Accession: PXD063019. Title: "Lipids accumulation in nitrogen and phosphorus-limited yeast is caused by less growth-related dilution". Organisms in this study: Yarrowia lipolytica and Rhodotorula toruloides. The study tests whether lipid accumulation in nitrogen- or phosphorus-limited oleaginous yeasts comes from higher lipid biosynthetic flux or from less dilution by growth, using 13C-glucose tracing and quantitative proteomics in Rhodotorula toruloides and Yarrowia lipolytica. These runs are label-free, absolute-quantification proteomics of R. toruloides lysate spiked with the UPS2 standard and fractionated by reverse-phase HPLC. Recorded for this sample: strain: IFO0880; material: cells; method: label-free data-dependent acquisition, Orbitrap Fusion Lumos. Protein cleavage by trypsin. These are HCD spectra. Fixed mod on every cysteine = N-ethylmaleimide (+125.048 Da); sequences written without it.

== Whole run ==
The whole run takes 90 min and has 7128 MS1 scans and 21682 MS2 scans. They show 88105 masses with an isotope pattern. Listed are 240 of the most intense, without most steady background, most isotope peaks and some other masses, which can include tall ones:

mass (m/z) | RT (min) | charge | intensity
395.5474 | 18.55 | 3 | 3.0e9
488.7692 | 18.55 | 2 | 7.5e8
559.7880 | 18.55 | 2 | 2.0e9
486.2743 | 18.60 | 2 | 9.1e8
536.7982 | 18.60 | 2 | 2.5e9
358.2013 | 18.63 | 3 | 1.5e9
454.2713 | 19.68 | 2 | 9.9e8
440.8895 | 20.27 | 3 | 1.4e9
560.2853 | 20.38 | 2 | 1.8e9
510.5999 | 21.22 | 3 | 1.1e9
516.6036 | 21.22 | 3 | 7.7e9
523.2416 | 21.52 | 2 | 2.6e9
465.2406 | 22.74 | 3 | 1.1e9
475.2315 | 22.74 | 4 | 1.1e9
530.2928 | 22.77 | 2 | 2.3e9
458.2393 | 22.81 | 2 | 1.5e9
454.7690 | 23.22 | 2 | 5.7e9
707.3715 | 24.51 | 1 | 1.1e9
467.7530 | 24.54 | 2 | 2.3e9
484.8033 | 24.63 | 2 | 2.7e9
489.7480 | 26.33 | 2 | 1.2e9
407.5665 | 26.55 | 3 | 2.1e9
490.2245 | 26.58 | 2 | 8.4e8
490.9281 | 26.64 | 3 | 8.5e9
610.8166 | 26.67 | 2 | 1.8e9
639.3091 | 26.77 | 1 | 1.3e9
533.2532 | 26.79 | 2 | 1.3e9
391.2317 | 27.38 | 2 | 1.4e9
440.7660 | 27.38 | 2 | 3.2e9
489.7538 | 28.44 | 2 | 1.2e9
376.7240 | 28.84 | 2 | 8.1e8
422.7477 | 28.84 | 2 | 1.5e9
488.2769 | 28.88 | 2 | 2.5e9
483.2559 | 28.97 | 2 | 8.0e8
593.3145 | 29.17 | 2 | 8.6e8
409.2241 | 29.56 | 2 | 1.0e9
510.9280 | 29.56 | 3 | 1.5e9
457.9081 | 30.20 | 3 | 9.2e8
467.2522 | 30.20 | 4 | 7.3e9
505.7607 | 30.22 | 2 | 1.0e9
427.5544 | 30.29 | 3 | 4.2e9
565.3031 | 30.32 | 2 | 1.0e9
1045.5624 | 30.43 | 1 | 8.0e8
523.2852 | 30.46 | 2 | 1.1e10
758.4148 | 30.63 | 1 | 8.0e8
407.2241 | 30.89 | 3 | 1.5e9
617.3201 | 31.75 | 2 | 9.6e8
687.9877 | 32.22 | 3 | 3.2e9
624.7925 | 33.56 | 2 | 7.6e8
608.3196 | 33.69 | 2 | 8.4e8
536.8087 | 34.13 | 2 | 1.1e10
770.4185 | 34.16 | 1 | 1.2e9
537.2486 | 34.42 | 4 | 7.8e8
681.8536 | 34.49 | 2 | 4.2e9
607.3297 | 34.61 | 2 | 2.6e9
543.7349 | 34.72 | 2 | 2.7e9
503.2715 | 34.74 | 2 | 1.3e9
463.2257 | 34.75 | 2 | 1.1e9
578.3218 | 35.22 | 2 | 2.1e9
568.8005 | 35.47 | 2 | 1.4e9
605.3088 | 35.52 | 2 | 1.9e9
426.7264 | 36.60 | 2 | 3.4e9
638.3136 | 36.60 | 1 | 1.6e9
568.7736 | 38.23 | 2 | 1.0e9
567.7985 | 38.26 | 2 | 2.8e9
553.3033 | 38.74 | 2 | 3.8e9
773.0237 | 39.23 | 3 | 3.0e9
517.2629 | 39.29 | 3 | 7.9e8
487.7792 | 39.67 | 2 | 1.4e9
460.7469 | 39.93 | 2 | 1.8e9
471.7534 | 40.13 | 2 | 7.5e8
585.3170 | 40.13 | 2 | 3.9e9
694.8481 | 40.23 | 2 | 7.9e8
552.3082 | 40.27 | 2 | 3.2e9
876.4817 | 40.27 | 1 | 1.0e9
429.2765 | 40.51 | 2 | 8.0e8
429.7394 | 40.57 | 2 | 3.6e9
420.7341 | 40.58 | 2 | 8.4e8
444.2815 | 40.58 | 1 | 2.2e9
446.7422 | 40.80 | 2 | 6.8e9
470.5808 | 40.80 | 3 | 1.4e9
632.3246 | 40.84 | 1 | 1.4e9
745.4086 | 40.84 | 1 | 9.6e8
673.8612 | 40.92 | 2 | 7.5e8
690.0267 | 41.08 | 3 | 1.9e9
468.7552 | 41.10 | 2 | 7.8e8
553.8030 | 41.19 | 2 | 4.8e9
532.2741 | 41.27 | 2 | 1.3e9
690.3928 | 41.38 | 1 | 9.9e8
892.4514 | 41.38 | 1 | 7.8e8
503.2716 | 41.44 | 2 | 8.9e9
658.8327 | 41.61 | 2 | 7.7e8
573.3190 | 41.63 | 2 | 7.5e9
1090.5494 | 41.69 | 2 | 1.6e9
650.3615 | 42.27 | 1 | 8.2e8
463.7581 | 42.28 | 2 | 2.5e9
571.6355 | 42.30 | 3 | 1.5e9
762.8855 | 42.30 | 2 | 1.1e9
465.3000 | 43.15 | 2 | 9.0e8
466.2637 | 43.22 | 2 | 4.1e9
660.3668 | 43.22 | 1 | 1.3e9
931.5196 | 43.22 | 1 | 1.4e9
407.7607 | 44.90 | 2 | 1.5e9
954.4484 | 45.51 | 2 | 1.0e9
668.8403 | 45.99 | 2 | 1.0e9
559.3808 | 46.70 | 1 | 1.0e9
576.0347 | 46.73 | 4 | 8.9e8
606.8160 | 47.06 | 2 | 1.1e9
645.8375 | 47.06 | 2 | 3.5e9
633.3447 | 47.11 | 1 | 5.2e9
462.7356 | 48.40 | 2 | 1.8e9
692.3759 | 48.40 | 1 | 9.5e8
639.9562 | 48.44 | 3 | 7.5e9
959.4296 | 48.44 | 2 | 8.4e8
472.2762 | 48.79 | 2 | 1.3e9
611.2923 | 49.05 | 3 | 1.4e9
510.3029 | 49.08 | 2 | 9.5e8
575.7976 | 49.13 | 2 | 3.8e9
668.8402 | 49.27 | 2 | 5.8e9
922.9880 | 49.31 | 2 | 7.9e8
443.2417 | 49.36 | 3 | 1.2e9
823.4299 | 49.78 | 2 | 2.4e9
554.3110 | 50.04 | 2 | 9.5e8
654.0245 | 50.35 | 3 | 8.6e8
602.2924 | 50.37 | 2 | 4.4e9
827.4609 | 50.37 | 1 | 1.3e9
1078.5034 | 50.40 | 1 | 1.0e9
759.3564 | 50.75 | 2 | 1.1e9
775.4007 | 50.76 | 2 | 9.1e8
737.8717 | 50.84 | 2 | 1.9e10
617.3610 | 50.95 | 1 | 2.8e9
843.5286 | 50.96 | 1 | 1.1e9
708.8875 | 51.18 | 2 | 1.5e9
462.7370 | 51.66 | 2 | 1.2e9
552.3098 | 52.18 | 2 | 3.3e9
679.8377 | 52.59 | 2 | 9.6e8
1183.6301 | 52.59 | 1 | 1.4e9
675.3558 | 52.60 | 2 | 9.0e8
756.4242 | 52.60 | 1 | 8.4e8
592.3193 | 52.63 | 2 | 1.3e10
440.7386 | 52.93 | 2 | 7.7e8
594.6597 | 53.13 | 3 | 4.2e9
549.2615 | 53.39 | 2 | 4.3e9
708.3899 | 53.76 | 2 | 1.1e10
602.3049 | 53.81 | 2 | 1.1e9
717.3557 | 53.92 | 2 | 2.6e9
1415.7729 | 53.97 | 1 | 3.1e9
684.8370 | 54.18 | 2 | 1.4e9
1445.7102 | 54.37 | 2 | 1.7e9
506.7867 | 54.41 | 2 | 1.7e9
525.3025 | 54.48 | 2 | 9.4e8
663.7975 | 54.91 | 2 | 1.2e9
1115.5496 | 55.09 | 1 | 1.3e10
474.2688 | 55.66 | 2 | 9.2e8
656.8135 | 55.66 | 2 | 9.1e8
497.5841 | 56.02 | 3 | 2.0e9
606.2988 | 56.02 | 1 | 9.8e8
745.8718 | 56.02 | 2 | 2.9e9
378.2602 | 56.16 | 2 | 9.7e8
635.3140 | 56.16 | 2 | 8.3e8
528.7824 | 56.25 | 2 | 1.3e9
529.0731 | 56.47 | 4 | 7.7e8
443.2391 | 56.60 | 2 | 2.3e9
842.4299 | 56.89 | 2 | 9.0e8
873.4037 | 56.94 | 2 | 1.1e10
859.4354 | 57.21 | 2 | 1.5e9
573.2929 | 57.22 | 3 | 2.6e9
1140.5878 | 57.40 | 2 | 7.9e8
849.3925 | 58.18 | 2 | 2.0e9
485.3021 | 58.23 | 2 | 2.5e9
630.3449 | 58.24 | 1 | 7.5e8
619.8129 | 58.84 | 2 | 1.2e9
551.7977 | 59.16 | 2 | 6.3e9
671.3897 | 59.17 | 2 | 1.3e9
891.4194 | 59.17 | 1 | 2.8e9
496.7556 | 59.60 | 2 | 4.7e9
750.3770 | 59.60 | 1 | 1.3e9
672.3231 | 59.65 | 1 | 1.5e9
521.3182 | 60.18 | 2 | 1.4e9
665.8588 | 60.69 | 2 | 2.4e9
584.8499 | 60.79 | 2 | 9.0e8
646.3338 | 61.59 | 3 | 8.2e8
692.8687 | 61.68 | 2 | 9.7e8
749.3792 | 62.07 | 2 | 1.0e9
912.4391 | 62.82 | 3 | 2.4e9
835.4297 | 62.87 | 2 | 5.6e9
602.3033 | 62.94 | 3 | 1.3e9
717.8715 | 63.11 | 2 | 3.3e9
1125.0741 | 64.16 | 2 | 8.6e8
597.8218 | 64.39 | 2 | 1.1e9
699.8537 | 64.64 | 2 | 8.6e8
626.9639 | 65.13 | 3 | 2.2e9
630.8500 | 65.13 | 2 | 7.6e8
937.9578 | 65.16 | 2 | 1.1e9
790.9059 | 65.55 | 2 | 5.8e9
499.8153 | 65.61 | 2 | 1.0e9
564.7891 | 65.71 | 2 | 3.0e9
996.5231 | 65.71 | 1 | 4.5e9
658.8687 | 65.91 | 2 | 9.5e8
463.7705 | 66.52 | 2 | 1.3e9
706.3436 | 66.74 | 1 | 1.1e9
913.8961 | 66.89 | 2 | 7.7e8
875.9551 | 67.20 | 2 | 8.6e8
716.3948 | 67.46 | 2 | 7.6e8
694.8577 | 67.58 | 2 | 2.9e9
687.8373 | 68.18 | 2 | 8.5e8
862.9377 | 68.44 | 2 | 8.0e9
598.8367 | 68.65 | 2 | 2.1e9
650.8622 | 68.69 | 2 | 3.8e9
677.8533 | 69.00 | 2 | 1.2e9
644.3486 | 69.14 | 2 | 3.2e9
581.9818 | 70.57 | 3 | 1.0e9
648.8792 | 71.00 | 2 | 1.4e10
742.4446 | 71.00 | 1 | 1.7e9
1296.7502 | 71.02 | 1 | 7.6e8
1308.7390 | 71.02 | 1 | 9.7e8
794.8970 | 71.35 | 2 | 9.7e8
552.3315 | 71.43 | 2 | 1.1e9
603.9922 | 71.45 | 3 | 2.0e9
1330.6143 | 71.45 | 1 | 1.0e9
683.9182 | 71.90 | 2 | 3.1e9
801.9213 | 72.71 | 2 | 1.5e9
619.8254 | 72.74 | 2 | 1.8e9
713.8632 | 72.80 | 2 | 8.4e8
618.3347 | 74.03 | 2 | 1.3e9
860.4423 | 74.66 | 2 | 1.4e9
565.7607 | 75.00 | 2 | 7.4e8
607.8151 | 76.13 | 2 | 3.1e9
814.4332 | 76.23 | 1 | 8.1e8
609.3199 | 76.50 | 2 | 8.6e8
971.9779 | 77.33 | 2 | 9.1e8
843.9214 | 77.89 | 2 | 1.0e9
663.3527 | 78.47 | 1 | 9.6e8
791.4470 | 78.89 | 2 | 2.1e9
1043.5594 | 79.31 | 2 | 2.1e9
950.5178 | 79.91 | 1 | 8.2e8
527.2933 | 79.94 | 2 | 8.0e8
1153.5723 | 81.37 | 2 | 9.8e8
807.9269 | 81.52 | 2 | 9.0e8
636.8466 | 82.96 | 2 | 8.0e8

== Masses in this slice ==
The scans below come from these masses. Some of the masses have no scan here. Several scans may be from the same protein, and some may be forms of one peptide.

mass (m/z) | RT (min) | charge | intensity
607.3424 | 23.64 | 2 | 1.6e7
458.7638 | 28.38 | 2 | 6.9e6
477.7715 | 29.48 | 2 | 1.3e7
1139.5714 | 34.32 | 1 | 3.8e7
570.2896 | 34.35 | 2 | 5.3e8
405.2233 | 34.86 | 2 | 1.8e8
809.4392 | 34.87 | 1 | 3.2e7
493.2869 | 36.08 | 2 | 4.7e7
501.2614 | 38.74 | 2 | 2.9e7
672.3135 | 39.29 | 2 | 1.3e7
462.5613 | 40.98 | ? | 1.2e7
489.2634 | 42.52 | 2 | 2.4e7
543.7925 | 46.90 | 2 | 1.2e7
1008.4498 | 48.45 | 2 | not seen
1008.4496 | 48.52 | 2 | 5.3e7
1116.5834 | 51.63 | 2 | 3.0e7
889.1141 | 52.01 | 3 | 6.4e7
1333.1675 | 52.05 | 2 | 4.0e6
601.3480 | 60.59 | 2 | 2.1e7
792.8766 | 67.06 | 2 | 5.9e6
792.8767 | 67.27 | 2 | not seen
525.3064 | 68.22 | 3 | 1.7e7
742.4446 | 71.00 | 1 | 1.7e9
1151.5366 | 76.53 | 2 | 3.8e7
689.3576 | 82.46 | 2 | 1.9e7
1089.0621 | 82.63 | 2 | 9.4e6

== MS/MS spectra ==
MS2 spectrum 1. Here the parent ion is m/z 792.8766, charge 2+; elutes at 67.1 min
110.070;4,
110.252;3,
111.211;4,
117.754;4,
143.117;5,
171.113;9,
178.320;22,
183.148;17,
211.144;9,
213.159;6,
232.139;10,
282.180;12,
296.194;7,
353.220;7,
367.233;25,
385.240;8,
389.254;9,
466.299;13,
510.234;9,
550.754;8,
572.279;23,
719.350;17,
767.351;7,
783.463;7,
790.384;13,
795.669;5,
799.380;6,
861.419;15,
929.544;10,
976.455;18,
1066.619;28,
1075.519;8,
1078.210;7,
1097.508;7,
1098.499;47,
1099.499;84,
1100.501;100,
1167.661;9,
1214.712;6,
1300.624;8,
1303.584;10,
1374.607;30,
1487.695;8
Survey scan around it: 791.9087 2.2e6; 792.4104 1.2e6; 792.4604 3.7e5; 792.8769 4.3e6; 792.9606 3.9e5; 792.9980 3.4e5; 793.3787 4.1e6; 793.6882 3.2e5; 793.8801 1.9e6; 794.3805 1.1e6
Peak annotations:
* 1374.607 = y(12)
* 572.279 = y(5)
* 976.455 = y(9)
* 719.350 = y(6)
* 183.148 = a(2)
* 861.419 = y(8)
* 790.384 = y(7)
* 282.180 = b(3)
* 232.139 = y(2)
* 1303.584 = y(11)
* 510.234 = b(4)
* 211.144 = b(2)
* 1075.519 = y(10)
* 1487.695 = y(13)
First choice: PLACVDAAFPQDGR [secure]
From: FAD/NAD(P)-binding domain-containing protein (FGENESH: predicted gene_6.139, A0A0K3CJL8)

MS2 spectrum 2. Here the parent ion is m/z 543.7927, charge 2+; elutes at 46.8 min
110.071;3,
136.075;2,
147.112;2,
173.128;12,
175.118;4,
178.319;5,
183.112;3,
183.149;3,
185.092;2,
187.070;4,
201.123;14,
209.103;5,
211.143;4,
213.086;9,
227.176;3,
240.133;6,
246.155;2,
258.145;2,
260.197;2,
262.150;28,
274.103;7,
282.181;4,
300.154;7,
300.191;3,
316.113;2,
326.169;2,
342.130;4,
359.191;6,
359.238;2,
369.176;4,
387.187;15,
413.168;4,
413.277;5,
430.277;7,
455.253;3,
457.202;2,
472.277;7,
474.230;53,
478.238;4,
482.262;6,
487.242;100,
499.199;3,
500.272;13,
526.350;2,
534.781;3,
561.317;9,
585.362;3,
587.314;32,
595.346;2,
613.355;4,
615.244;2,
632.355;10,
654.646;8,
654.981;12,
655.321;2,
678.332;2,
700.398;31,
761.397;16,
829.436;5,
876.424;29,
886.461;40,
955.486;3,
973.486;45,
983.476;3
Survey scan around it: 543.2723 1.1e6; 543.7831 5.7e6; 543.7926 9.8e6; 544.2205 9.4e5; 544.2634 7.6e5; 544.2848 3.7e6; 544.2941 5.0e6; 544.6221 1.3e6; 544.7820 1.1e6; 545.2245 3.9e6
Peak annotations:
* 474.230 = y(4)
* 973.486 = y(9)
* 886.461 = y(8)
* 587.314 = y(5)
* 700.398 = y(6)
* 262.150 = y(2)
* 387.187 = b(4)
* 201.123 = b(2)
* 500.272 = b(5)
* 173.128 = a(2)
* 213.086 = int PD
* 274.103 = int SGE
* 472.277 = a(5)
* 300.154 = int GEL
* 359.191 = a(4)
* 482.262 = b(5)-H2O
* 240.133 = b(3)-H2O
* 829.436 = y(7)
* 175.118 = y(1)
* 613.355 = b(6)
* 187.070 = int GE
* 369.176 = b(4)-H2O
* 585.362 = a(6)
* 955.486 = y(9)-H2O
* 183.112 = b(2)-H2O
* 227.176 = int LL
* 185.092 = int PD-CO
* 595.346 = b(6)-H2O
* 457.202 = y(4)-NH3
* 258.145 = b(3)
First choice: LSGELLPDSR [secure]
From: DM2 domain-containing protein (AAT19DRAFT_12734, A0A2T0ACH5)
Looks chimeric with: IPDEAMAIAR, 2+, precursor 543.78. Ions: b(2) 211.143, y(2) 246.155, b(3) 326.169, y(3) 359.238, y(4) 430.277, y(5) 561.317, y(6) 632.355, y(7) 761.397, y(8) 876.424

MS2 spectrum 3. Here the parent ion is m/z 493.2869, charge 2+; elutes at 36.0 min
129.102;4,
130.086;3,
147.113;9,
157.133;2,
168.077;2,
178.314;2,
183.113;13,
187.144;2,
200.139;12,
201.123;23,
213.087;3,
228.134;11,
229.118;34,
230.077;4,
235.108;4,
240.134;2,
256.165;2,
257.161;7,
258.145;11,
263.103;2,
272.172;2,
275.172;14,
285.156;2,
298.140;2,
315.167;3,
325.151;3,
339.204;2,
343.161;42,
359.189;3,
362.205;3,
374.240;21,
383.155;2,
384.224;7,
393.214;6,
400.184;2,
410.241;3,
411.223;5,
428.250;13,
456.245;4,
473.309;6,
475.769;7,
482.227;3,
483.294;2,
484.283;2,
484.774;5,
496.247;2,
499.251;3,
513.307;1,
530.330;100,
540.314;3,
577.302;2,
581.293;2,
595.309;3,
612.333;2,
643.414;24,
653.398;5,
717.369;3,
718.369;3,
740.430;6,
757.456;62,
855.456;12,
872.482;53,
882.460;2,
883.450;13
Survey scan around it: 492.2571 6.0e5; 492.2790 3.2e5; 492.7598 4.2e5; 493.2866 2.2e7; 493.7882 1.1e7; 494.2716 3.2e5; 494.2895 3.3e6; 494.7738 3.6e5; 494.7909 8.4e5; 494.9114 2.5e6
Peak annotations:
* 530.330 = y(5)
* 757.456 = y(7)
* 872.482 = y(8)
* 343.161 = b(3)
* 229.118 = b(2)
* 643.414 = y(6)
* 201.123 = a(2)
* 374.240 = y(3)
* 275.172 = y(2)
* 428.250 = a(4)
* 200.139 = int NI-CO
* 855.456 = y(8)-NH3
* 258.145 = y(2)-NH3
* 228.134 = int NI
* 147.113 = y(1)
* 257.161 = y(2)-H2O
* 384.224 = int NIGV
* 740.430 = y(7)-NH3
* 473.309 = y(4)
* 484.774 = prec-NH3²⁺
* 456.245 = b(4)
* 129.102 = y(1)-H2O
* 230.077 = int DN
* 595.309 = b(6)-NH3
* 315.167 = a(3)
* 130.086 = y(1)-NH3
* 325.151 = b(3)-H2O
* 256.165 = int GVV
* 285.156 = int NIG
* 400.184 = int DNIG
* 484.283 = prec-H2O²⁺
* 612.333 = b(6)
* 513.307 = y(5)-NH3
First choice: LDNIGVVQK [secure]
From: RHTO0S09e02388g1_1 (RHTO0S_09e02388g, A0A061B8U8)

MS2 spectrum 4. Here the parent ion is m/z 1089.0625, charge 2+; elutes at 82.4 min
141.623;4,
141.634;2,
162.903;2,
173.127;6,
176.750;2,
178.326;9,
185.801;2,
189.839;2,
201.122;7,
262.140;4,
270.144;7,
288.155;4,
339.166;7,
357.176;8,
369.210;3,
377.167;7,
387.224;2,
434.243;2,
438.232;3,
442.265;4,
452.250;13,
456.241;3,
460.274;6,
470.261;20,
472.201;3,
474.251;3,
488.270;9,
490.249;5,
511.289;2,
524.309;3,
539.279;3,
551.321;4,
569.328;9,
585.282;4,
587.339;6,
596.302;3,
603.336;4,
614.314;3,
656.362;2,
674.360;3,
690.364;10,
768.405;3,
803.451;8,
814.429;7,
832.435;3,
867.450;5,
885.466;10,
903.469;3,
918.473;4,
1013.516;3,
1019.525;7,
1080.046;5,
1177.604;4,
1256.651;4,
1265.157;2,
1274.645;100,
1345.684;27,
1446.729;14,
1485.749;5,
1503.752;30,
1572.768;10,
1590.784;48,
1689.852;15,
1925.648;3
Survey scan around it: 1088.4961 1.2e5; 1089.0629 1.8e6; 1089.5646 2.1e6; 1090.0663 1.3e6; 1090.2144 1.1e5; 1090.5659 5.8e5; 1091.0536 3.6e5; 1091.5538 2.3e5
Peak annotations:
* 1274.645 = y(12)
* 1590.784 = y(16)
* 1503.752 = y(15)
* 1345.684 = y(13)
* 470.261 = b(5)-H2O
* 1689.852 = y(17)
* 1446.729 = y(14)
* 885.466 = b(10)-H2O
* 1572.768 = y(16)-H2O
* 690.364 = y(6)
* 569.328 = b(6)-H2O
* 488.270 = b(5)
* 357.176 = b(4)-H2O
* 803.451 = y(7)
* 814.429 = b(9)-H2O
* 270.144 = b(3)-H2O
* 1019.525 = y(9)
* 377.167 = y(3)
* 201.122 = b(2)
* 460.274 = a(5)
* 173.127 = a(2)
* 587.339 = b(6)
* 1080.046 = prec-H2O²⁺
* 490.249 = y(4)
* 1485.749 = y(15)-H2O
* 288.155 = b(3)
* 603.336 = y(5)
* 262.140 = y(2)
* 918.473 = y(8)
* 1177.604 = y(11)
* 903.469 = b(10)
* 832.435 = b(9)
* 472.201 = int PSATD
* 656.362 = b(7)-H2O
* 387.224 = int SSLV
First choice: SLSSLVSGTAPSATDLSLLDDK [secure]
From: DM2 domain-containing protein (AAT19DRAFT_12734, A0A2T0ACH5)

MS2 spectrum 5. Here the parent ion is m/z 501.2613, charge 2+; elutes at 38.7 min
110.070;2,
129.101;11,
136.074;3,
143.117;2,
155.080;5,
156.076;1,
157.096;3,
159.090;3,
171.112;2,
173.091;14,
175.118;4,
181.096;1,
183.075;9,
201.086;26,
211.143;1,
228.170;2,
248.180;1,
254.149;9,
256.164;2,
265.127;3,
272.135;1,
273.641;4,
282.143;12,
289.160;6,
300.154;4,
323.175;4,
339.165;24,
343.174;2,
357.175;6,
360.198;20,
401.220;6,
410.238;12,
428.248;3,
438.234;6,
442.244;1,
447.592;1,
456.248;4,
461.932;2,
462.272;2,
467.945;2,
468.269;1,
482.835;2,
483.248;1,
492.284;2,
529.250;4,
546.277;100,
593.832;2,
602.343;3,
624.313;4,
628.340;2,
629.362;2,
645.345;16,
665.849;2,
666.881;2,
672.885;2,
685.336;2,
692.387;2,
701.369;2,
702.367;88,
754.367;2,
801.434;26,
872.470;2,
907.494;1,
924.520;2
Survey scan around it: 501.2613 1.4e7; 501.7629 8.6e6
Peak annotations:
* 546.277 = y(4)
* 702.367 = y(6)
* 801.434 = y(7)
* 201.086 = b(2)
* 339.165 = b(4)-H2O
* 360.198 = y(3)
* 645.345 = y(5)
* 173.091 = a(2)
* 282.143 = b(3)-H2O
* 129.101 = int VG-CO
* 183.075 = b(2)-H2O
* 357.175 = b(4)
* 401.220 = y(7)²⁺
* 438.234 = b(5)-H2O
* 289.160 = y(2)
* 323.175 = y(5)²⁺
* 175.118 = y(1)
* 624.313 = b(6)-H2O
* 300.154 = b(3)
* 456.248 = b(5)
* 529.250 = y(4)-NH3
* 273.641 = y(4)²⁺
* 157.096 = int VG
* 265.127 = y(4)-NH3²⁺
* 428.248 = a(5)
* 159.090 = imm W
* 171.112 = int AV
* 143.117 = int AV-CO
* 343.174 = y(3)-NH3
* 872.470 = y(8)
* 256.164 = int VGV
* 685.336 = y(6)-NH3
* 442.244 = int VGVW
* 272.135 = y(2)-NH3
First choice: EAVGVWANR [secure]
From: DM2 domain-containing protein (AAT19DRAFT_12734, A0A2T0ACH5)

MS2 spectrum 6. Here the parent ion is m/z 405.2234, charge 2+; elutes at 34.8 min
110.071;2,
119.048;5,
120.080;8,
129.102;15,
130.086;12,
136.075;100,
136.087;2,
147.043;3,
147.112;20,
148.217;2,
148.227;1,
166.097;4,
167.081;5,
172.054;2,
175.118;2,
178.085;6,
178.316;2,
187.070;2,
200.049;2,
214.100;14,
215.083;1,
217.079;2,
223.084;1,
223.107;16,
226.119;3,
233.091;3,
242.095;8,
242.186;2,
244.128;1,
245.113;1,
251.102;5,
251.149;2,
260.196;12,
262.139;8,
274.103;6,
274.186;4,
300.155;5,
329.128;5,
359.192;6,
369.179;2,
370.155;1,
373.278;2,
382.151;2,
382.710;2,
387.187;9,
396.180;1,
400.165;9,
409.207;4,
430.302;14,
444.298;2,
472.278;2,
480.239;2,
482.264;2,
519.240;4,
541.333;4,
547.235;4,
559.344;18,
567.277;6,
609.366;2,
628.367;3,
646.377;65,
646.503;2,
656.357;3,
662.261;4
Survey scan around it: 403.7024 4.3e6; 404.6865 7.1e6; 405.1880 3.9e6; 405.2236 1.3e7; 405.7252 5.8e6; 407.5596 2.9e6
Peak annotations:
* 136.075 = imm Y
* 646.377 = y(6)
* 147.112 = y(1)
* 559.344 = y(5)
* 223.107 = a(2)
* 129.102 = y(1)-H2O
* 430.302 = y(4)
* 260.196 = y(2)
* 130.086 = y(1)-NH3
* 387.187 = int SEGL
* 274.103 = int SEG
* 251.102 = b(2)
* 300.155 = int EGL
* 541.333 = y(5)-H2O
* 628.367 = y(6)-H2O
* 233.091 = b(2)-H2O
* 242.186 = y(2)-H2O
* 217.079 = int SE
* 373.278 = y(3)
* 187.070 = int EG
First choice: YSEGLLK [secure]
From: RHTO0S02e12222g1_1 (RHTO0S_02e12222g, A0A061AI31)

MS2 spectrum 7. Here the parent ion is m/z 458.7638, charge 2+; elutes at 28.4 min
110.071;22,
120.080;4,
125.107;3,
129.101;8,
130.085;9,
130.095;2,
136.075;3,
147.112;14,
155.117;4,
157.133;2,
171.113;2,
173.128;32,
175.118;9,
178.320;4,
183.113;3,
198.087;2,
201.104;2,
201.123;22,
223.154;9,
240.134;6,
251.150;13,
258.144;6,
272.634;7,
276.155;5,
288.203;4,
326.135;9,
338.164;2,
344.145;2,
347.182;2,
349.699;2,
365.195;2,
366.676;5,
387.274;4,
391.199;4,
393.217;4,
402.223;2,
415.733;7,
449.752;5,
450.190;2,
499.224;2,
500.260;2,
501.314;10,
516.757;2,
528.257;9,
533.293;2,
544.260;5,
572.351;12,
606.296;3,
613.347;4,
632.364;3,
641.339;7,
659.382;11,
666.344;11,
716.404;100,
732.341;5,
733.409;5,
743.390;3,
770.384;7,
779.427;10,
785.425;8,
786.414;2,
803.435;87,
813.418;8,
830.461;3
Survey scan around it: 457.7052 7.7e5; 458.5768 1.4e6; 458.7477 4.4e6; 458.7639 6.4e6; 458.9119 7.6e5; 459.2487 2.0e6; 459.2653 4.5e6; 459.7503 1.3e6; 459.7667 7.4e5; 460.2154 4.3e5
Peak annotations:
* 716.404 = y(7)
* 803.435 = y(8)
* 173.128 = a(2)
* 201.123 = b(2)
* 572.351 = y(5)
* 659.382 = y(6)
* 501.314 = y(4)
* 175.118 = y(1)
* 785.425 = y(8)-H2O
* 240.134 = b(3)-H2O
* 258.144 = b(3)
* 387.274 = y(3)
* 393.217 = y(8)-H2O²⁺
* 288.203 = y(2)
* 183.113 = b(2)-H2O
* 402.223 = y(8)²⁺
* 349.699 = y(7)-H2O²⁺
* 786.414 = y(8)-NH3
First choice: LSGSANVIR [secure]
From: BY PROTMAP: gi|647401296|emb|CDR47433.1| RHTO0S14e03642g1_1 [Rhodosporidium toruloides] (FGENESH: predicted gene_2.649, A0A0K3C7E0)
Looks chimeric with: HLNYLEK, 2+, precursor 458.75. Ions: y(1) 147.112, b(2) 251.150, y(2) 276.155, b(3) 365.195, b(4) 528.257, b(5) 641.339, y(5) 666.344, b(6) 770.384, y(6) 779.427

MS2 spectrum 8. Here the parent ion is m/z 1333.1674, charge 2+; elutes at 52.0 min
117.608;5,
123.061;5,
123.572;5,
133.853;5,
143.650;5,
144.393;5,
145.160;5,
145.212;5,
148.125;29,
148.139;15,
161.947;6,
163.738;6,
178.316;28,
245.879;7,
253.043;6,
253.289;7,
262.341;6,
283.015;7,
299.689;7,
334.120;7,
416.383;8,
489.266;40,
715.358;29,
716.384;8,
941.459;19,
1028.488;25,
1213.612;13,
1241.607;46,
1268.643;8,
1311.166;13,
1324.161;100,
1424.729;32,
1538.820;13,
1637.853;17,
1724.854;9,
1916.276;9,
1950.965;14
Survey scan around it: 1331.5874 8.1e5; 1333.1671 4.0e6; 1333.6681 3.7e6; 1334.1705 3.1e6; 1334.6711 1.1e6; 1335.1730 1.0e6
Peak annotations:
* 1324.161 = prec-H2O²⁺
* 1241.607 = b(13)
* 489.266 = y(5)
* 1424.729 = y(14)
* 715.358 = y(7)
* 1028.488 = y(10)
* 941.459 = y(9)
* 1637.853 = b(17)
* 1950.965 = b(20)
* 1213.612 = a(13)
* 1724.854 = b(18)
* 1268.643 = y(26)²⁺
First choice: ERGPTSSGSATPIPTVVSPEPEPSTGK [uncertain]
From: BY PROTMAP: gi|647401296|emb|CDR47433.1| RHTO0S14e03642g1_1 [Rhodosporidium toruloides] (FGENESH: predicted gene_2.649, A0A0K3C7E0), if the peptide is right

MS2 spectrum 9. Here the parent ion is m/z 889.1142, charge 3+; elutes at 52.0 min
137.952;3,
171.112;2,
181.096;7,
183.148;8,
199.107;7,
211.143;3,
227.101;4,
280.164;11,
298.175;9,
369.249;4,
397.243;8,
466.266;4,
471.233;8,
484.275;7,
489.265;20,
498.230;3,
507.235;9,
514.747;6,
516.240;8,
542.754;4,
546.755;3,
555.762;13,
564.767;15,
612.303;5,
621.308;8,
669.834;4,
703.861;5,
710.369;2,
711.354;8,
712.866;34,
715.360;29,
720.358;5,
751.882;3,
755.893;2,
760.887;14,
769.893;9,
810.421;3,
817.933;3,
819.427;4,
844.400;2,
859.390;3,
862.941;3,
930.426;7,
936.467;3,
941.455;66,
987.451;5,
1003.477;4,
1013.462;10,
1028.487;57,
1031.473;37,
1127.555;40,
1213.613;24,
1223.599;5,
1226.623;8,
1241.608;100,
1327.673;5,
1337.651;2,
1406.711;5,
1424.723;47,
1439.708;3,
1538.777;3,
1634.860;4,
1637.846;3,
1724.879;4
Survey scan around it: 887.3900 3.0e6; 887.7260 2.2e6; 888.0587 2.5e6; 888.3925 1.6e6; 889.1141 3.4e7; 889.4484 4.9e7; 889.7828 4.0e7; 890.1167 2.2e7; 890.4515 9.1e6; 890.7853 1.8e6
Peak annotations:
* 1241.608 = b(13)
* 941.455 = y(9)
* 1028.487 = y(10)
* 1424.723 = y(14)
* 1127.555 = y(11)
* 1031.473 = b(11)
* 712.866 = y(14)²⁺
* 715.360 = y(7)
* 1213.613 = a(13)
* 489.265 = y(5)
* 564.767 = b(12)²⁺
* 760.887 = b(16)-H2O²⁺
* 555.762 = b(12)-H2O²⁺
* 280.164 = int PTV-H2O
* 1013.462 = b(11)-H2O
* 298.175 = int PTV
* 507.235 = b(11)-H2O²⁺
* 769.893 = b(16)²⁺
* 397.243 = int PTVV
* 621.308 = b(13)²⁺
* 471.233 = y(9)²⁺
* 1226.623 = y(12)
* 711.354 = b(15)-H2O²⁺
* 183.148 = int PI-CO
* 516.240 = b(11)²⁺
* 930.426 = b(10)
* 199.107 = int PT
* 484.275 = int PTVVS
* 181.096 = int PT-H2O
* 514.747 = y(10)²⁺
* 1406.711 = y(14)-H2O
* 1327.673 = y(13)
* 703.861 = y(14)-H2O²⁺
* 612.303 = b(13)-H2O²⁺
* 720.358 = b(15)²⁺
* 1223.599 = b(13)-H2O
* 1634.860 = y(16)
* 819.427 = b(17)²⁺
* 1724.879 = b(18)
* 669.834 = b(14)²⁺
* 1003.477 = a(11)
* 227.101 = int PE
* 1538.777 = b(16)
* 211.143 = int PI
* 1439.708 = b(15)
* 1637.846 = b(17)
* 862.941 = b(18)²⁺
* 859.390 = b(9)
* 810.421 = b(17)-H2O²⁺
* 817.933 = y(16)²⁺
* 844.400 = y(8)
* 171.112 = int PT-CO
First choice: ERGPTSSGSATPIPTVVSPEPEPSTGK [secure]
From: BY PROTMAP: gi|647401296|emb|CDR47433.1| RHTO0S14e03642g1_1 [Rhodosporidium toruloides] (FGENESH: predicted gene_2.649, A0A0K3C7E0)

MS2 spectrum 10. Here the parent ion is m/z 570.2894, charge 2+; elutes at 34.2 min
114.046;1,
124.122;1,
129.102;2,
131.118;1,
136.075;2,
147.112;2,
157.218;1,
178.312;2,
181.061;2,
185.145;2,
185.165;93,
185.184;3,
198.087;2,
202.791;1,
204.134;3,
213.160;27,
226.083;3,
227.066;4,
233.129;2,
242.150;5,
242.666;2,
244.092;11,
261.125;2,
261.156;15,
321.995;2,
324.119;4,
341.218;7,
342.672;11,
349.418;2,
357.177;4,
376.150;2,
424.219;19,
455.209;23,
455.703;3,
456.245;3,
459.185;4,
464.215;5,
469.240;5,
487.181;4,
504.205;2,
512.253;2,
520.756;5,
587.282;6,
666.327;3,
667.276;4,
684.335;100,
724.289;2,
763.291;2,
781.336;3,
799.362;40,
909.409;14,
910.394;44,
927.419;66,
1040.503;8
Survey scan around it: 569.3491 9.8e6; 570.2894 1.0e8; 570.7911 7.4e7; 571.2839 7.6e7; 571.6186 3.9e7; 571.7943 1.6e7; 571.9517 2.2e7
Peak annotations:
* 684.335 = y(6)
* 185.165 = a(2)
* 927.419 = y(8)
* 910.394 = y(8)-NH3
* 799.362 = y(7)
* 213.160 = b(2)
* 455.209 = y(8)-H2O²⁺
* 424.219 = y(4)
* 261.156 = y(3)
* 909.409 = y(8)-H2O
* 342.672 = y(6)²⁺
* 244.092 = int QD
* 1040.503 = y(9)
* 341.218 = b(3)
* 587.282 = y(5)
* 520.756 = y(9)²⁺
* 242.150 = int IQ
* 464.215 = y(8)²⁺
* 357.177 = int IQD
* 456.245 = b(4)
* 455.703 = y(8)-NH3²⁺
* 204.134 = y(2)
* 376.150 = int DPY
* 233.129 = int PY-CO
* 261.125 = int PY
* 147.112 = y(1)
* 136.075 = imm Y
* 129.102 = y(1)-H2O
First choice: VIQDPYYGGK [secure]
From: RHTO0S02e12222g1_1 (RHTO0S_02e12222g, A0A061AI31)

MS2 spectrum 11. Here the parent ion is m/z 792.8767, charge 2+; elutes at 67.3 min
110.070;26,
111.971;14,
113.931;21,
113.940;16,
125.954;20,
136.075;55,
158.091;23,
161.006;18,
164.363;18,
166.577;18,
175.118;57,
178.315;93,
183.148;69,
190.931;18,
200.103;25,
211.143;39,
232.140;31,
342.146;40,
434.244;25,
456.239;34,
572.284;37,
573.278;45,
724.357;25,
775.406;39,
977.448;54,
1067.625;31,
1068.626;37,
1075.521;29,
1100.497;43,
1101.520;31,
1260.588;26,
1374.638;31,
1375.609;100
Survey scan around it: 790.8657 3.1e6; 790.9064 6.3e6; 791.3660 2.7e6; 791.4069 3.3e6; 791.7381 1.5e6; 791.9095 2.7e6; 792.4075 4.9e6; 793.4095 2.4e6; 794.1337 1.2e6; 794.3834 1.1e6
Same precursor as scan 1 and at about the same time. Shared peaks include that scan's b(2), y(2), y(5) and y(10).
Peak annotations:
* 183.148 = a(2)
* 175.118 = y(1)
* 211.143 = b(2)
* 572.284 = y(5)
* 1374.638 = y(12)
* 232.140 = y(2)
* 1075.521 = y(10)
* 158.091 = y(1)-NH3
First choice: PLACVDAAFPQDGR [uncertain]
From: FAD/NAD(P)-binding domain-containing protein (FGENESH: predicted gene_6.139, A0A0K3CJL8), if the peptide is right

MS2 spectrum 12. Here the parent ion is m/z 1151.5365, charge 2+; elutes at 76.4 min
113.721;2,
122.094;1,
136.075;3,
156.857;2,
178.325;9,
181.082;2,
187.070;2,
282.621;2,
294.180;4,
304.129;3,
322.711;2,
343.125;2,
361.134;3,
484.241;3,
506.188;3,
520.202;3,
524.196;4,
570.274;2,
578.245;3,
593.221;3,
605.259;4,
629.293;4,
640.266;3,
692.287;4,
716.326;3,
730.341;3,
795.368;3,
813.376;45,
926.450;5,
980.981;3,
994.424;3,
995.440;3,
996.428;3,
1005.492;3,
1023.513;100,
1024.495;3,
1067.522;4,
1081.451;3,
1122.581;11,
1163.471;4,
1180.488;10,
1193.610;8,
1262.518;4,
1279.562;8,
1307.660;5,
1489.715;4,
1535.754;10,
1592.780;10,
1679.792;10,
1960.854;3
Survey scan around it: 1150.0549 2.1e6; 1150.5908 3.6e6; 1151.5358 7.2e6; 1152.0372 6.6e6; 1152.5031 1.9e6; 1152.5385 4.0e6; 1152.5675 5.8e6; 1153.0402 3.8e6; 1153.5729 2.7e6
Peak annotations:
* 1023.513 = y(9)
* 813.376 = y(7)
* 1122.581 = y(10)
* 1535.754 = y(14)
* 1679.792 = y(16)
* 1180.488 = b(12)
* 1592.780 = y(15)
* 1193.610 = y(11)
* 1279.562 = b(13)
* 1307.660 = y(12)
* 926.450 = y(8)
* 605.259 = b(6)-H2O
* 1489.715 = b(15)
* 294.180 = y(2)
* 524.196 = b(5)
* 692.287 = b(7)-H2O
* 1163.471 = b(12)-NH3
* 1262.518 = b(13)-NH3
* 629.293 = y(5)
* 304.129 = b(3)-H2O
* 520.202 = int PSGYD
* 136.075 = imm Y
* 716.326 = y(6)
* 795.368 = y(7)-H2O
* 1005.492 = y(9)-H2O
* 506.188 = b(5)-H2O
* 361.134 = int SASD
First choice: YSASDVSGPMNAVPLPSGYDFK [secure]
From: BY PROTMAP: gi|647401296|emb|CDR47433.1| RHTO0S14e03642g1_1 [Rhodosporidium toruloides] (FGENESH: predicted gene_2.649, A0A0K3C7E0)

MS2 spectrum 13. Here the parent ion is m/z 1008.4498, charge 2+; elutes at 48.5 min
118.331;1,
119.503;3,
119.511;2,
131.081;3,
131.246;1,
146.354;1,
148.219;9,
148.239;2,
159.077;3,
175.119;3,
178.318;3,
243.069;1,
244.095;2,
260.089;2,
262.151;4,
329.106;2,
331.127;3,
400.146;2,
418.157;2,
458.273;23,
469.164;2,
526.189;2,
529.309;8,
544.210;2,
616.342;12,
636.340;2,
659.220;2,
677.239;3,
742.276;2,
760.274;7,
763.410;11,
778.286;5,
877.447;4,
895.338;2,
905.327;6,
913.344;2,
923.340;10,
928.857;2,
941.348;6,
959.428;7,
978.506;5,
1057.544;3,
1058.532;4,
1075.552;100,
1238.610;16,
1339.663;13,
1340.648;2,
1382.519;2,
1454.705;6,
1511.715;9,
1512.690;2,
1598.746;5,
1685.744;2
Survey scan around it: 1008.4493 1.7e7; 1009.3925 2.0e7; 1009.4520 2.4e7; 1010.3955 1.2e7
Peak annotations:
* 1075.552 = y(10)
* 458.273 = y(4)
* 1238.610 = y(11)
* 1339.663 = y(12)
* 616.342 = y(6)
* 763.410 = y(7)
* 923.340 = b(10)-H2O
* 1511.715 = y(14)
* 529.309 = y(5)
* 760.274 = b(9)-H2O
* 941.348 = b(10)
* 1454.705 = y(13)
* 1598.746 = y(15)
* 778.286 = b(9)
* 978.506 = y(9)
* 262.151 = y(2)
* 877.447 = y(8)
* 1058.532 = y(10)-NH3
* 331.127 = b(4)
* 1057.544 = y(10)-H2O
* 175.119 = y(1)
* 677.239 = b(8)
* 159.077 = b(2)
* 131.081 = a(2)
* 418.157 = b(5)
* 260.089 = int GDS
* 400.146 = b(5)-H2O
* 244.095 = int AGD
First choice: SAGDSSGDTYPTNFSAPVSR [secure]
From: BY PROTMAP: gi|647401296|emb|CDR47433.1| RHTO0S14e03642g1_1 [Rhodosporidium toruloides] (FGENESH: predicted gene_2.649, A0A0K3C7E0)

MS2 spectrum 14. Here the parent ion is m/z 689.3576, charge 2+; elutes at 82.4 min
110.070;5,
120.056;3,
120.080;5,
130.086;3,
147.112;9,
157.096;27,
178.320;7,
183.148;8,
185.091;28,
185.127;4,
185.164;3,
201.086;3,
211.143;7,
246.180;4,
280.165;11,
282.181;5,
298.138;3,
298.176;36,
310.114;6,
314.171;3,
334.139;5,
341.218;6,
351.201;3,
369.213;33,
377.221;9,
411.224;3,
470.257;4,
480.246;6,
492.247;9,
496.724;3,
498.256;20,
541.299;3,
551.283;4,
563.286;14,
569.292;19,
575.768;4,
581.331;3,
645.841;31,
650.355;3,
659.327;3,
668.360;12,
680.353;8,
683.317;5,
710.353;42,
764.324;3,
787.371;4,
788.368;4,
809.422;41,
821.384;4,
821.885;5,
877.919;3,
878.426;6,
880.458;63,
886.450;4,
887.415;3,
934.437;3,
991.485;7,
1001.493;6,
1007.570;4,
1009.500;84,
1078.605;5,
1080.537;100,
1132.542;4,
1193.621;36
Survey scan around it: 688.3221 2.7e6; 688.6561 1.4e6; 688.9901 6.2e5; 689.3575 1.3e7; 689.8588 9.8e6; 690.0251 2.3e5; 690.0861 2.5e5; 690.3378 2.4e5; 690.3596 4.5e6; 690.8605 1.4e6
Peak annotations:
* 1080.537 = y(10)
* 1009.500 = y(9)
* 880.458 = y(8)
* 710.353 = y(6)
* 809.422 = y(7)
* 298.176 = b(3)
* 1193.621 = y(11)
* 369.213 = b(4)
* 645.841 = y(12)²⁺
* 185.091 = b(2)
* 157.096 = a(2)
* 498.256 = b(5)
* 569.292 = b(6)
* 563.286 = y(5)
* 668.360 = b(7)
* 280.165 = b(3)-H2O
* 147.112 = y(1)
* 377.221 = y(3)
* 492.247 = y(4)
* 680.353 = prec-H2O²⁺
* 183.148 = int PL-CO
* 991.485 = y(9)-H2O
* 211.143 = int PL
* 341.218 = a(4)
* 480.246 = b(5)-H2O
* 1001.493 = b(10)
* 282.181 = int PLA
* 334.139 = int FAD
* 120.080 = imm F
* 470.257 = a(5)
* 551.283 = b(6)-H2O
* 185.127 = int LA
* 246.180 = y(2)
* 1132.542 = b(11)
* 351.201 = b(4)-H2O
* 541.299 = a(6)
* 130.086 = y(1)-NH3
* 411.224 = int PLAE
* 201.086 = int AE
* 314.171 = int LAE
* 650.355 = b(7)-H2O
* 581.331 = int PLAEAV
First choice: SPLAEAVFADMVK [secure]
From: RHTO0S02e12222g1_1 (RHTO0S_02e12222g, A0A061AI31)

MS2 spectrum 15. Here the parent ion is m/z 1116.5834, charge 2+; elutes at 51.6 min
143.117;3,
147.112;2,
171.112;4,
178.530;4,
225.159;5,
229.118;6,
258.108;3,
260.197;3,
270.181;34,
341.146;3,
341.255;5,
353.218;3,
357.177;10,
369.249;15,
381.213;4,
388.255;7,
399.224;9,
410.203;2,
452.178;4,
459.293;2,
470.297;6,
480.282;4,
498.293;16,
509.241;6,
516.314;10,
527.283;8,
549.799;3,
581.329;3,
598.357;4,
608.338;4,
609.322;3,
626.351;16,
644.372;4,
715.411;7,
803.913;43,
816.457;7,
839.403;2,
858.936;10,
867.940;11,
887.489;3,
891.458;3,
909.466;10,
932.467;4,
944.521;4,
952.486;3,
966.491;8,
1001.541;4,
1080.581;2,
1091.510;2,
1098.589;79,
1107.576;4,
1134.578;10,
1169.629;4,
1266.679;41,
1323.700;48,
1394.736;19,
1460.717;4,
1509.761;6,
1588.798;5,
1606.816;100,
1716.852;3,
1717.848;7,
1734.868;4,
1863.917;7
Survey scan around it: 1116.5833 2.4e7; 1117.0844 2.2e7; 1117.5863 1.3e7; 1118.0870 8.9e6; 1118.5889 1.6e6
Peak annotations:
* 1606.816 = y(19)
* 1098.589 = y(13)
* 1323.700 = y(16)
* 803.913 = y(19)²⁺
* 1266.679 = y(15)
* 270.181 = b(3)
* 1394.736 = y(17)
* 626.351 = b(6)
* 498.293 = b(5)
* 369.249 = b(4)
* 867.940 = y(20)²⁺
* 1134.578 = b(12)
* 357.177 = int VEQ
* 858.936 = y(20)-H2O²⁺
* 909.466 = b(9)
* 516.314 = y(6)
* 966.491 = b(10)
* 388.255 = y(4)
* 816.457 = y(9)
* 715.411 = y(8)
* 1717.848 = y(20)-NH3
* 1863.917 = y(21)
* 1509.761 = y(18)
* 229.118 = int VE
* 470.297 = a(5)
* 1588.798 = b(18)
* 341.255 = a(4)
* 644.372 = y(7)
* 1169.629 = y(14)
* 480.282 = b(5)-H2O
* 944.521 = y(11)
* 598.357 = a(6)
* 171.112 = b(2)
* 1107.576 = prec-H2O²⁺
* 1734.868 = y(20)
* 1001.541 = y(12)
* 608.338 = b(6)-H2O
* 932.467 = y(21)²⁺
* 143.117 = a(2)
* 258.108 = int EQ
* 549.799 = y(13)²⁺
* 341.146 = int QPD
* 609.322 = b(6)-NH3
* 887.489 = y(10)
* 1716.852 = b(19)
* 260.197 = y(2)
* 891.458 = b(9)-H2O
* 147.112 = y(1)
* 1080.581 = y(13)-H2O
* 459.293 = y(5)
First choice: GLVVEQPDAGPAPGGATAQGAGAIK [secure]
From: DM2 domain-containing protein (AAT19DRAFT_12734, A0A2T0ACH5)

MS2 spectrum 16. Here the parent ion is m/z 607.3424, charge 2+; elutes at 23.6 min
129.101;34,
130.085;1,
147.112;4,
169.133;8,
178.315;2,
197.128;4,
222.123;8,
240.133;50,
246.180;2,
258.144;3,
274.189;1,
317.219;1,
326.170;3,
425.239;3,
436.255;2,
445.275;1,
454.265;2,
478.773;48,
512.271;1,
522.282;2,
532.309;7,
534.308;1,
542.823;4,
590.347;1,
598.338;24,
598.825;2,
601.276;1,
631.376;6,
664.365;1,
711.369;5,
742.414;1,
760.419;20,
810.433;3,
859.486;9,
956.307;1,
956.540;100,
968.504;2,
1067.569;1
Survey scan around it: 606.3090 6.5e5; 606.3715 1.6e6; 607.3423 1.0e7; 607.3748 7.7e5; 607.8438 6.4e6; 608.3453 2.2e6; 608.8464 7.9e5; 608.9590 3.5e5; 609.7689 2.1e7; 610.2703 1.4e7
Peak annotations:
* 956.540 = y(9)
* 240.133 = b(2)-H2O
* 478.773 = y(9)²⁺
* 129.101 = y(1)-H2O
* 598.338 = prec-H2O²⁺
* 760.419 = y(7)
* 859.486 = y(8)
* 169.133 = int PV-CO
* 532.309 = y(5)
* 631.376 = y(6)
* 197.128 = int PV
* 542.823 = y(10)²⁺
* 147.112 = y(1)
* 326.170 = int PVE
* 425.239 = int PVEV
* 258.144 = b(2)
* 246.180 = y(2)
* 436.255 = b(4)-H2O
* 968.504 = b(9)
* 598.825 = prec-NH3²⁺
* 454.265 = b(4)
* 130.085 = y(1)-NH3
* 742.414 = y(7)-H2O
* 512.271 = int PVEVS
* 1067.569 = b(10)
* 317.219 = y(3)
* 664.365 = b(6)-H2O
* 445.275 = y(4)
* 534.308 = y(10)-NH3²⁺
First choice: EKPVEVSQAVK [secure]
From: L domain-like protein (AAT19DRAFT_8593, A0A2T0AHP6)

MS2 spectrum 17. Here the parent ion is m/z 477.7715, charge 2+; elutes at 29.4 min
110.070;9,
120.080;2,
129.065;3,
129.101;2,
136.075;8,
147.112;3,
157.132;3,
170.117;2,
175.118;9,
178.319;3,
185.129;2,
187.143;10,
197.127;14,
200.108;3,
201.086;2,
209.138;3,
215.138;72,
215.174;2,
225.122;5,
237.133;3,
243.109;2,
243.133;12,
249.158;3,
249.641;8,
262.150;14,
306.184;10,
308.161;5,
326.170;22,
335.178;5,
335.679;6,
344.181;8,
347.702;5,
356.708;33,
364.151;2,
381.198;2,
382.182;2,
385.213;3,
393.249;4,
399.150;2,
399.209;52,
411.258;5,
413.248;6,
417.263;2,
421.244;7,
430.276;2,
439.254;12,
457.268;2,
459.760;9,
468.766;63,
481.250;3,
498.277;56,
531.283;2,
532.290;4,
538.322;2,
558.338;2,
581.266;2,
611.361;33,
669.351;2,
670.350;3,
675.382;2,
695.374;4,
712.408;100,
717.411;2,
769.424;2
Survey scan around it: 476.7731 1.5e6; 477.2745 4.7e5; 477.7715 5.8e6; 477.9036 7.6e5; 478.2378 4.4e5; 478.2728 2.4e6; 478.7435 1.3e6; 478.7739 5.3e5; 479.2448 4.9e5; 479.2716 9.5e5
Peak annotations:
* 712.408 = y(6)
* 215.138 = a(2)
* 468.766 = prec-H2O²⁺
* 498.277 = y(4)
* 399.209 = y(3)
* 356.708 = y(6)²⁺
* 611.361 = y(5)
* 326.170 = b(3)-H2O
* 262.150 = y(2)
* 439.254 = b(4)-H2O
* 243.133 = b(2)
* 306.184 = y(5)²⁺
* 110.070 = imm H
* 175.118 = y(1)
* 249.641 = y(4)²⁺
* 344.181 = b(3)
* 413.248 = y(7)²⁺
* 225.122 = b(2)-H2O
* 347.702 = y(6)-H2O²⁺
* 695.374 = y(6)-NH3
* 237.133 = int VH
* 481.250 = y(4)-NH3
* 209.138 = int VH-CO
* 675.382 = b(6)-H2O
* 538.322 = b(5)-H2O
* 382.182 = y(3)-NH3
* 457.268 = b(4)
* 381.198 = y(3)-H2O
First choice: EITLVHSR [secure]
From: FAD/NAD(P)-binding domain-containing protein (FGENESH: predicted gene_6.139, A0A0K3CJL8)

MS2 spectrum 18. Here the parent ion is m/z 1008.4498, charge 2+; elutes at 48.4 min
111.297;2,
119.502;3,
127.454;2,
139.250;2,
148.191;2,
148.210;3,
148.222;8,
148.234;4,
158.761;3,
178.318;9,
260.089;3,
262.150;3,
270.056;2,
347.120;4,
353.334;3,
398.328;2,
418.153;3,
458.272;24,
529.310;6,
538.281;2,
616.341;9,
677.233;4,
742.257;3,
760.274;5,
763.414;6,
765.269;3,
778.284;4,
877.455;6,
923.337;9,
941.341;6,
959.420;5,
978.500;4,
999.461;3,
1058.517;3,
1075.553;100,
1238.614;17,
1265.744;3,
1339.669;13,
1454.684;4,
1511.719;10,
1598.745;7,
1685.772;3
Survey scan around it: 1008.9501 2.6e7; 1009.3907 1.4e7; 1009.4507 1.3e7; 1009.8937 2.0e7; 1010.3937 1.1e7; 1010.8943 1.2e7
The same precursor as scan 13 and at about the same time. Shared peaks include scan 13's y(8), y(9), y(10), y(11), y(12), y(13), y(14) and y(15).
Peak annotations:
* 1075.553 = y(10)
* 458.272 = y(4)
* 1238.614 = y(11)
* 1339.669 = y(12)
* 1511.719 = y(14)
* 923.337 = b(10)-H2O
* 616.341 = y(6)
* 1598.745 = y(15)
* 529.310 = y(5)
* 763.414 = y(7)
* 877.455 = y(8)
* 941.341 = b(10)
* 760.274 = b(9)-H2O
* 677.233 = b(8)
* 347.120 = int GDSS
* 978.500 = y(9)
* 1454.684 = y(13)
* 778.284 = b(9)
* 1058.517 = y(10)-NH3
* 999.461 = prec-H2O²⁺
* 1685.772 = y(16)
* 260.089 = int GDS
* 418.153 = b(5)
* 262.150 = y(2)
* 538.281 = y(10)²⁺
First choice: SAGDSSGDTYPTNFSAPVSR [secure]
From: BY PROTMAP: gi|647401296|emb|CDR47433.1| RHTO0S14e03642g1_1 [Rhodosporidium toruloides] (FGENESH: predicted gene_2.649, A0A0K3C7E0)

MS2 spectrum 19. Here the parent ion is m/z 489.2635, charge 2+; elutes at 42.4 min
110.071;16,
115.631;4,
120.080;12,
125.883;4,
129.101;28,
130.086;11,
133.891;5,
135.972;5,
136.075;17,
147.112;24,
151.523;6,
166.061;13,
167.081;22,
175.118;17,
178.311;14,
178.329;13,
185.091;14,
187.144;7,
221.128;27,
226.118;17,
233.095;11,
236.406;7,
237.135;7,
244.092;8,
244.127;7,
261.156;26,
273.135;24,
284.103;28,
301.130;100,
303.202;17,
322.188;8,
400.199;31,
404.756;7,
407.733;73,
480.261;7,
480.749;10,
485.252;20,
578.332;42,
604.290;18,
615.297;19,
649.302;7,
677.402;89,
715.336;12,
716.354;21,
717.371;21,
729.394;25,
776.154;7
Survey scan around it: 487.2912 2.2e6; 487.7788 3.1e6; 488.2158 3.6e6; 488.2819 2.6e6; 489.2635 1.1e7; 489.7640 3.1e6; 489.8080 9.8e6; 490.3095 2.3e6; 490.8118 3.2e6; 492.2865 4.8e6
Peak annotations: none made
First choice: not identified

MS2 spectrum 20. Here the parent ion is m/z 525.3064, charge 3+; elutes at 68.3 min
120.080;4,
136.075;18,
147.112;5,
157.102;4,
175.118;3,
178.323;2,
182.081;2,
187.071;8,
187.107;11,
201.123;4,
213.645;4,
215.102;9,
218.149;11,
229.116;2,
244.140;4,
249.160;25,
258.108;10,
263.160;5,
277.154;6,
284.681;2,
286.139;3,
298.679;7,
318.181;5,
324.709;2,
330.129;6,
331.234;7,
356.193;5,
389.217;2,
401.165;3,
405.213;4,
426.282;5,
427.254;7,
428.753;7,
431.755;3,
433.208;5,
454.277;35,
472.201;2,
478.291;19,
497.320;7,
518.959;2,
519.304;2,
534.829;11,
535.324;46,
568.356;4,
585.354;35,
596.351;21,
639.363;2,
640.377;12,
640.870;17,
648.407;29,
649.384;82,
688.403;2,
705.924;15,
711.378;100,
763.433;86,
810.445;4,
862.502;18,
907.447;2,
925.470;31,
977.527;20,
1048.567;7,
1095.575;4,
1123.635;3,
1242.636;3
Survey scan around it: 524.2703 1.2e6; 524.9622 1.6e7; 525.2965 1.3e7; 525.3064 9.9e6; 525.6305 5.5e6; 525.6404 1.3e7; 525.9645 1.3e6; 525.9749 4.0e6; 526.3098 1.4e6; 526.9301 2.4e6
Peak annotations:
* 649.384 = y(11)²⁺
* 585.354 = y(10)²⁺
* 249.160 = a(2)
* 478.291 = y(8)²⁺
* 136.075 = imm Y
* 640.870 = y(11)-NH3²⁺
* 705.924 = y(12)²⁺
* 640.377 = y(11)-H2O²⁺
* 534.829 = y(9)²⁺
* 428.753 = y(7)²⁺
* 277.154 = b(2)
* 405.213 = b(3)
* 175.118 = y(1)
* 519.304 = prec-H2O³⁺
First choice: YLQTLVSLPLRDR [secure]
From: BY PROTMAP: gi|647401296|emb|CDR47433.1| RHTO0S14e03642g1_1 [Rhodosporidium toruloides] (FGENESH: predicted gene_2.649, A0A0K3C7E0)
Looks chimeric with: RSPIAADVDLGFIAK, 3+, precursor 524.96. Ions: y(1) 147.112, y(2) 218.149, b(2) 244.140, y(3) 331.234, b(4) 454.277, y(5) 535.324, b(6) 596.351, y(6) 648.407, b(7) 711.378, y(7) 763.433, b(8) 810.445, y(8) 862.502, b(9) 925.470, y(9) 977.527, y(10) 1048.567, b(11) 1095.575

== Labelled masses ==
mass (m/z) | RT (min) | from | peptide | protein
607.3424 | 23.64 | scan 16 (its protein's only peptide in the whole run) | EKPVEVSQAVK | L domain-like protein (A0A2T0AHP6) (rests on one peptide)
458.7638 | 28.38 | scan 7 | LSGSANVIR | BY PROTMAP: gi|647401296|emb|CDR47433.1| RHTO0S14e03642g1_1 [Rhodosporidium toruloides] (A0A0K3C7E0)
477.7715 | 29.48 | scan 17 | EITLVHSR | FAD/NAD(P)-binding domain-containing protein (A0A0K3CJL8)
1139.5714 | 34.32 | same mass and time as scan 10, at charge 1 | VIQDPYYGGK | RHTO0S02e12222g1_1 (A0A061AI31)
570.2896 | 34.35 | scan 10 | VIQDPYYGGK | RHTO0S02e12222g1_1 (A0A061AI31)
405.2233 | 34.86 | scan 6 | YSEGLLK | RHTO0S02e12222g1_1 (A0A061AI31)
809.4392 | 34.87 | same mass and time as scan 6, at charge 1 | YSEGLLK | RHTO0S02e12222g1_1 (A0A061AI31)
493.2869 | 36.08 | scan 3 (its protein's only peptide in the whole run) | LDNIGVVQK | RHTO0S09e02388g1_1 (A0A061B8U8) (rests on one peptide)
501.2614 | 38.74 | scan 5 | EAVGVWANR | DM2 domain-containing protein (A0A2T0ACH5)
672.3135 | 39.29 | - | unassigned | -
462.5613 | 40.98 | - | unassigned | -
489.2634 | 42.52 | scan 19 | unassigned | -
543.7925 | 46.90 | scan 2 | LSGELLPDSR | DM2 domain-containing protein (A0A2T0ACH5)
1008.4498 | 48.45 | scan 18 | SAGDSSGDTYPTNFSAPVSR | BY PROTMAP: gi|647401296|emb|CDR47433.1| RHTO0S14e03642g1_1 [Rhodosporidium toruloides] (A0A0K3C7E0)
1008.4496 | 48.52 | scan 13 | SAGDSSGDTYPTNFSAPVSR | BY PROTMAP: gi|647401296|emb|CDR47433.1| RHTO0S14e03642g1_1 [Rhodosporidium toruloides] (A0A0K3C7E0)
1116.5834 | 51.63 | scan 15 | GLVVEQPDAGPAPGGATAQGAGAIK | DM2 domain-containing protein (A0A2T0ACH5)
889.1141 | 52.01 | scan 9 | ERGPTSSGSATPIPTVVSPEPEPSTGK | BY PROTMAP: gi|647401296|emb|CDR47433.1| RHTO0S14e03642g1_1 [Rhodosporidium toruloides] (A0A0K3C7E0)
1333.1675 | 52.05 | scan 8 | ERGPTSSGSATPIPTVVSPEPEPSTGK (uncertain) | BY PROTMAP: gi|647401296|emb|CDR47433.1| RHTO0S14e03642g1_1 [Rhodosporidium toruloides] (A0A0K3C7E0), if the peptide is right
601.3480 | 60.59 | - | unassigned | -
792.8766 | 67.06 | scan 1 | PLACVDAAFPQDGR | FAD/NAD(P)-binding domain-containing protein (A0A0K3CJL8)
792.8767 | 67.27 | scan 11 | PLACVDAAFPQDGR (uncertain) | FAD/NAD(P)-binding domain-containing protein (A0A0K3CJL8), if the peptide is right
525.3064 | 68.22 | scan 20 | YLQTLVSLPLRDR | BY PROTMAP: gi|647401296|emb|CDR47433.1| RHTO0S14e03642g1_1 [Rhodosporidium toruloides] (A0A0K3C7E0)
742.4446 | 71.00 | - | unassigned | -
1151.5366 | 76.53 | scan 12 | YSASDVSGPMNAVPLPSGYDFK | BY PROTMAP: gi|647401296|emb|CDR47433.1| RHTO0S14e03642g1_1 [Rhodosporidium toruloides] (A0A0K3C7E0)
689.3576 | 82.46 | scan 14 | SPLAEAVFADMVK | RHTO0S02e12222g1_1 (A0A061AI31)
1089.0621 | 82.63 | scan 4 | SLSSLVSGTAPSATDLSLLDDK | DM2 domain-containing protein (A0A2T0ACH5)

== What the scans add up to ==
- Scans 1 and 17: 2 peptides of FAD/NAD(P)-binding domain-containing protein (FGENESH: predicted gene_6.139, A0A0K3CJL8). These scans cover residues 57-70 and 174-181 of its 381 residues. Scan 11 may belong here too.
- Scans 2, 4, 5 and 15: 4 peptides of DM2 domain-containing protein (AAT19DRAFT_12734, A0A2T0ACH5). These scans cover residues 245-254, 368-392, 470-491 and 576-584 of its 621 residues.
- Scans 6, 10 and 14: 3 peptides of RHTO0S02e12222g1_1 (RHTO0S_02e12222g, A0A061AI31). These scans cover residues 15-27, 118-127 and 140-146 of its 158 residues.
- Scans 7, 9, 12, 13, 18 and 20: 5 peptides of BY PROTMAP: gi|647401296|emb|CDR47433.1| RHTO0S14e03642g1_1 [Rhodosporidium toruloides] (FGENESH: predicted gene_2.649, A0A0K3C7E0). These scans cover residues 430-449, 591-603, 745-771, 896-917 and 999-1007 of its 1267 residues. Scan 8 may belong here too.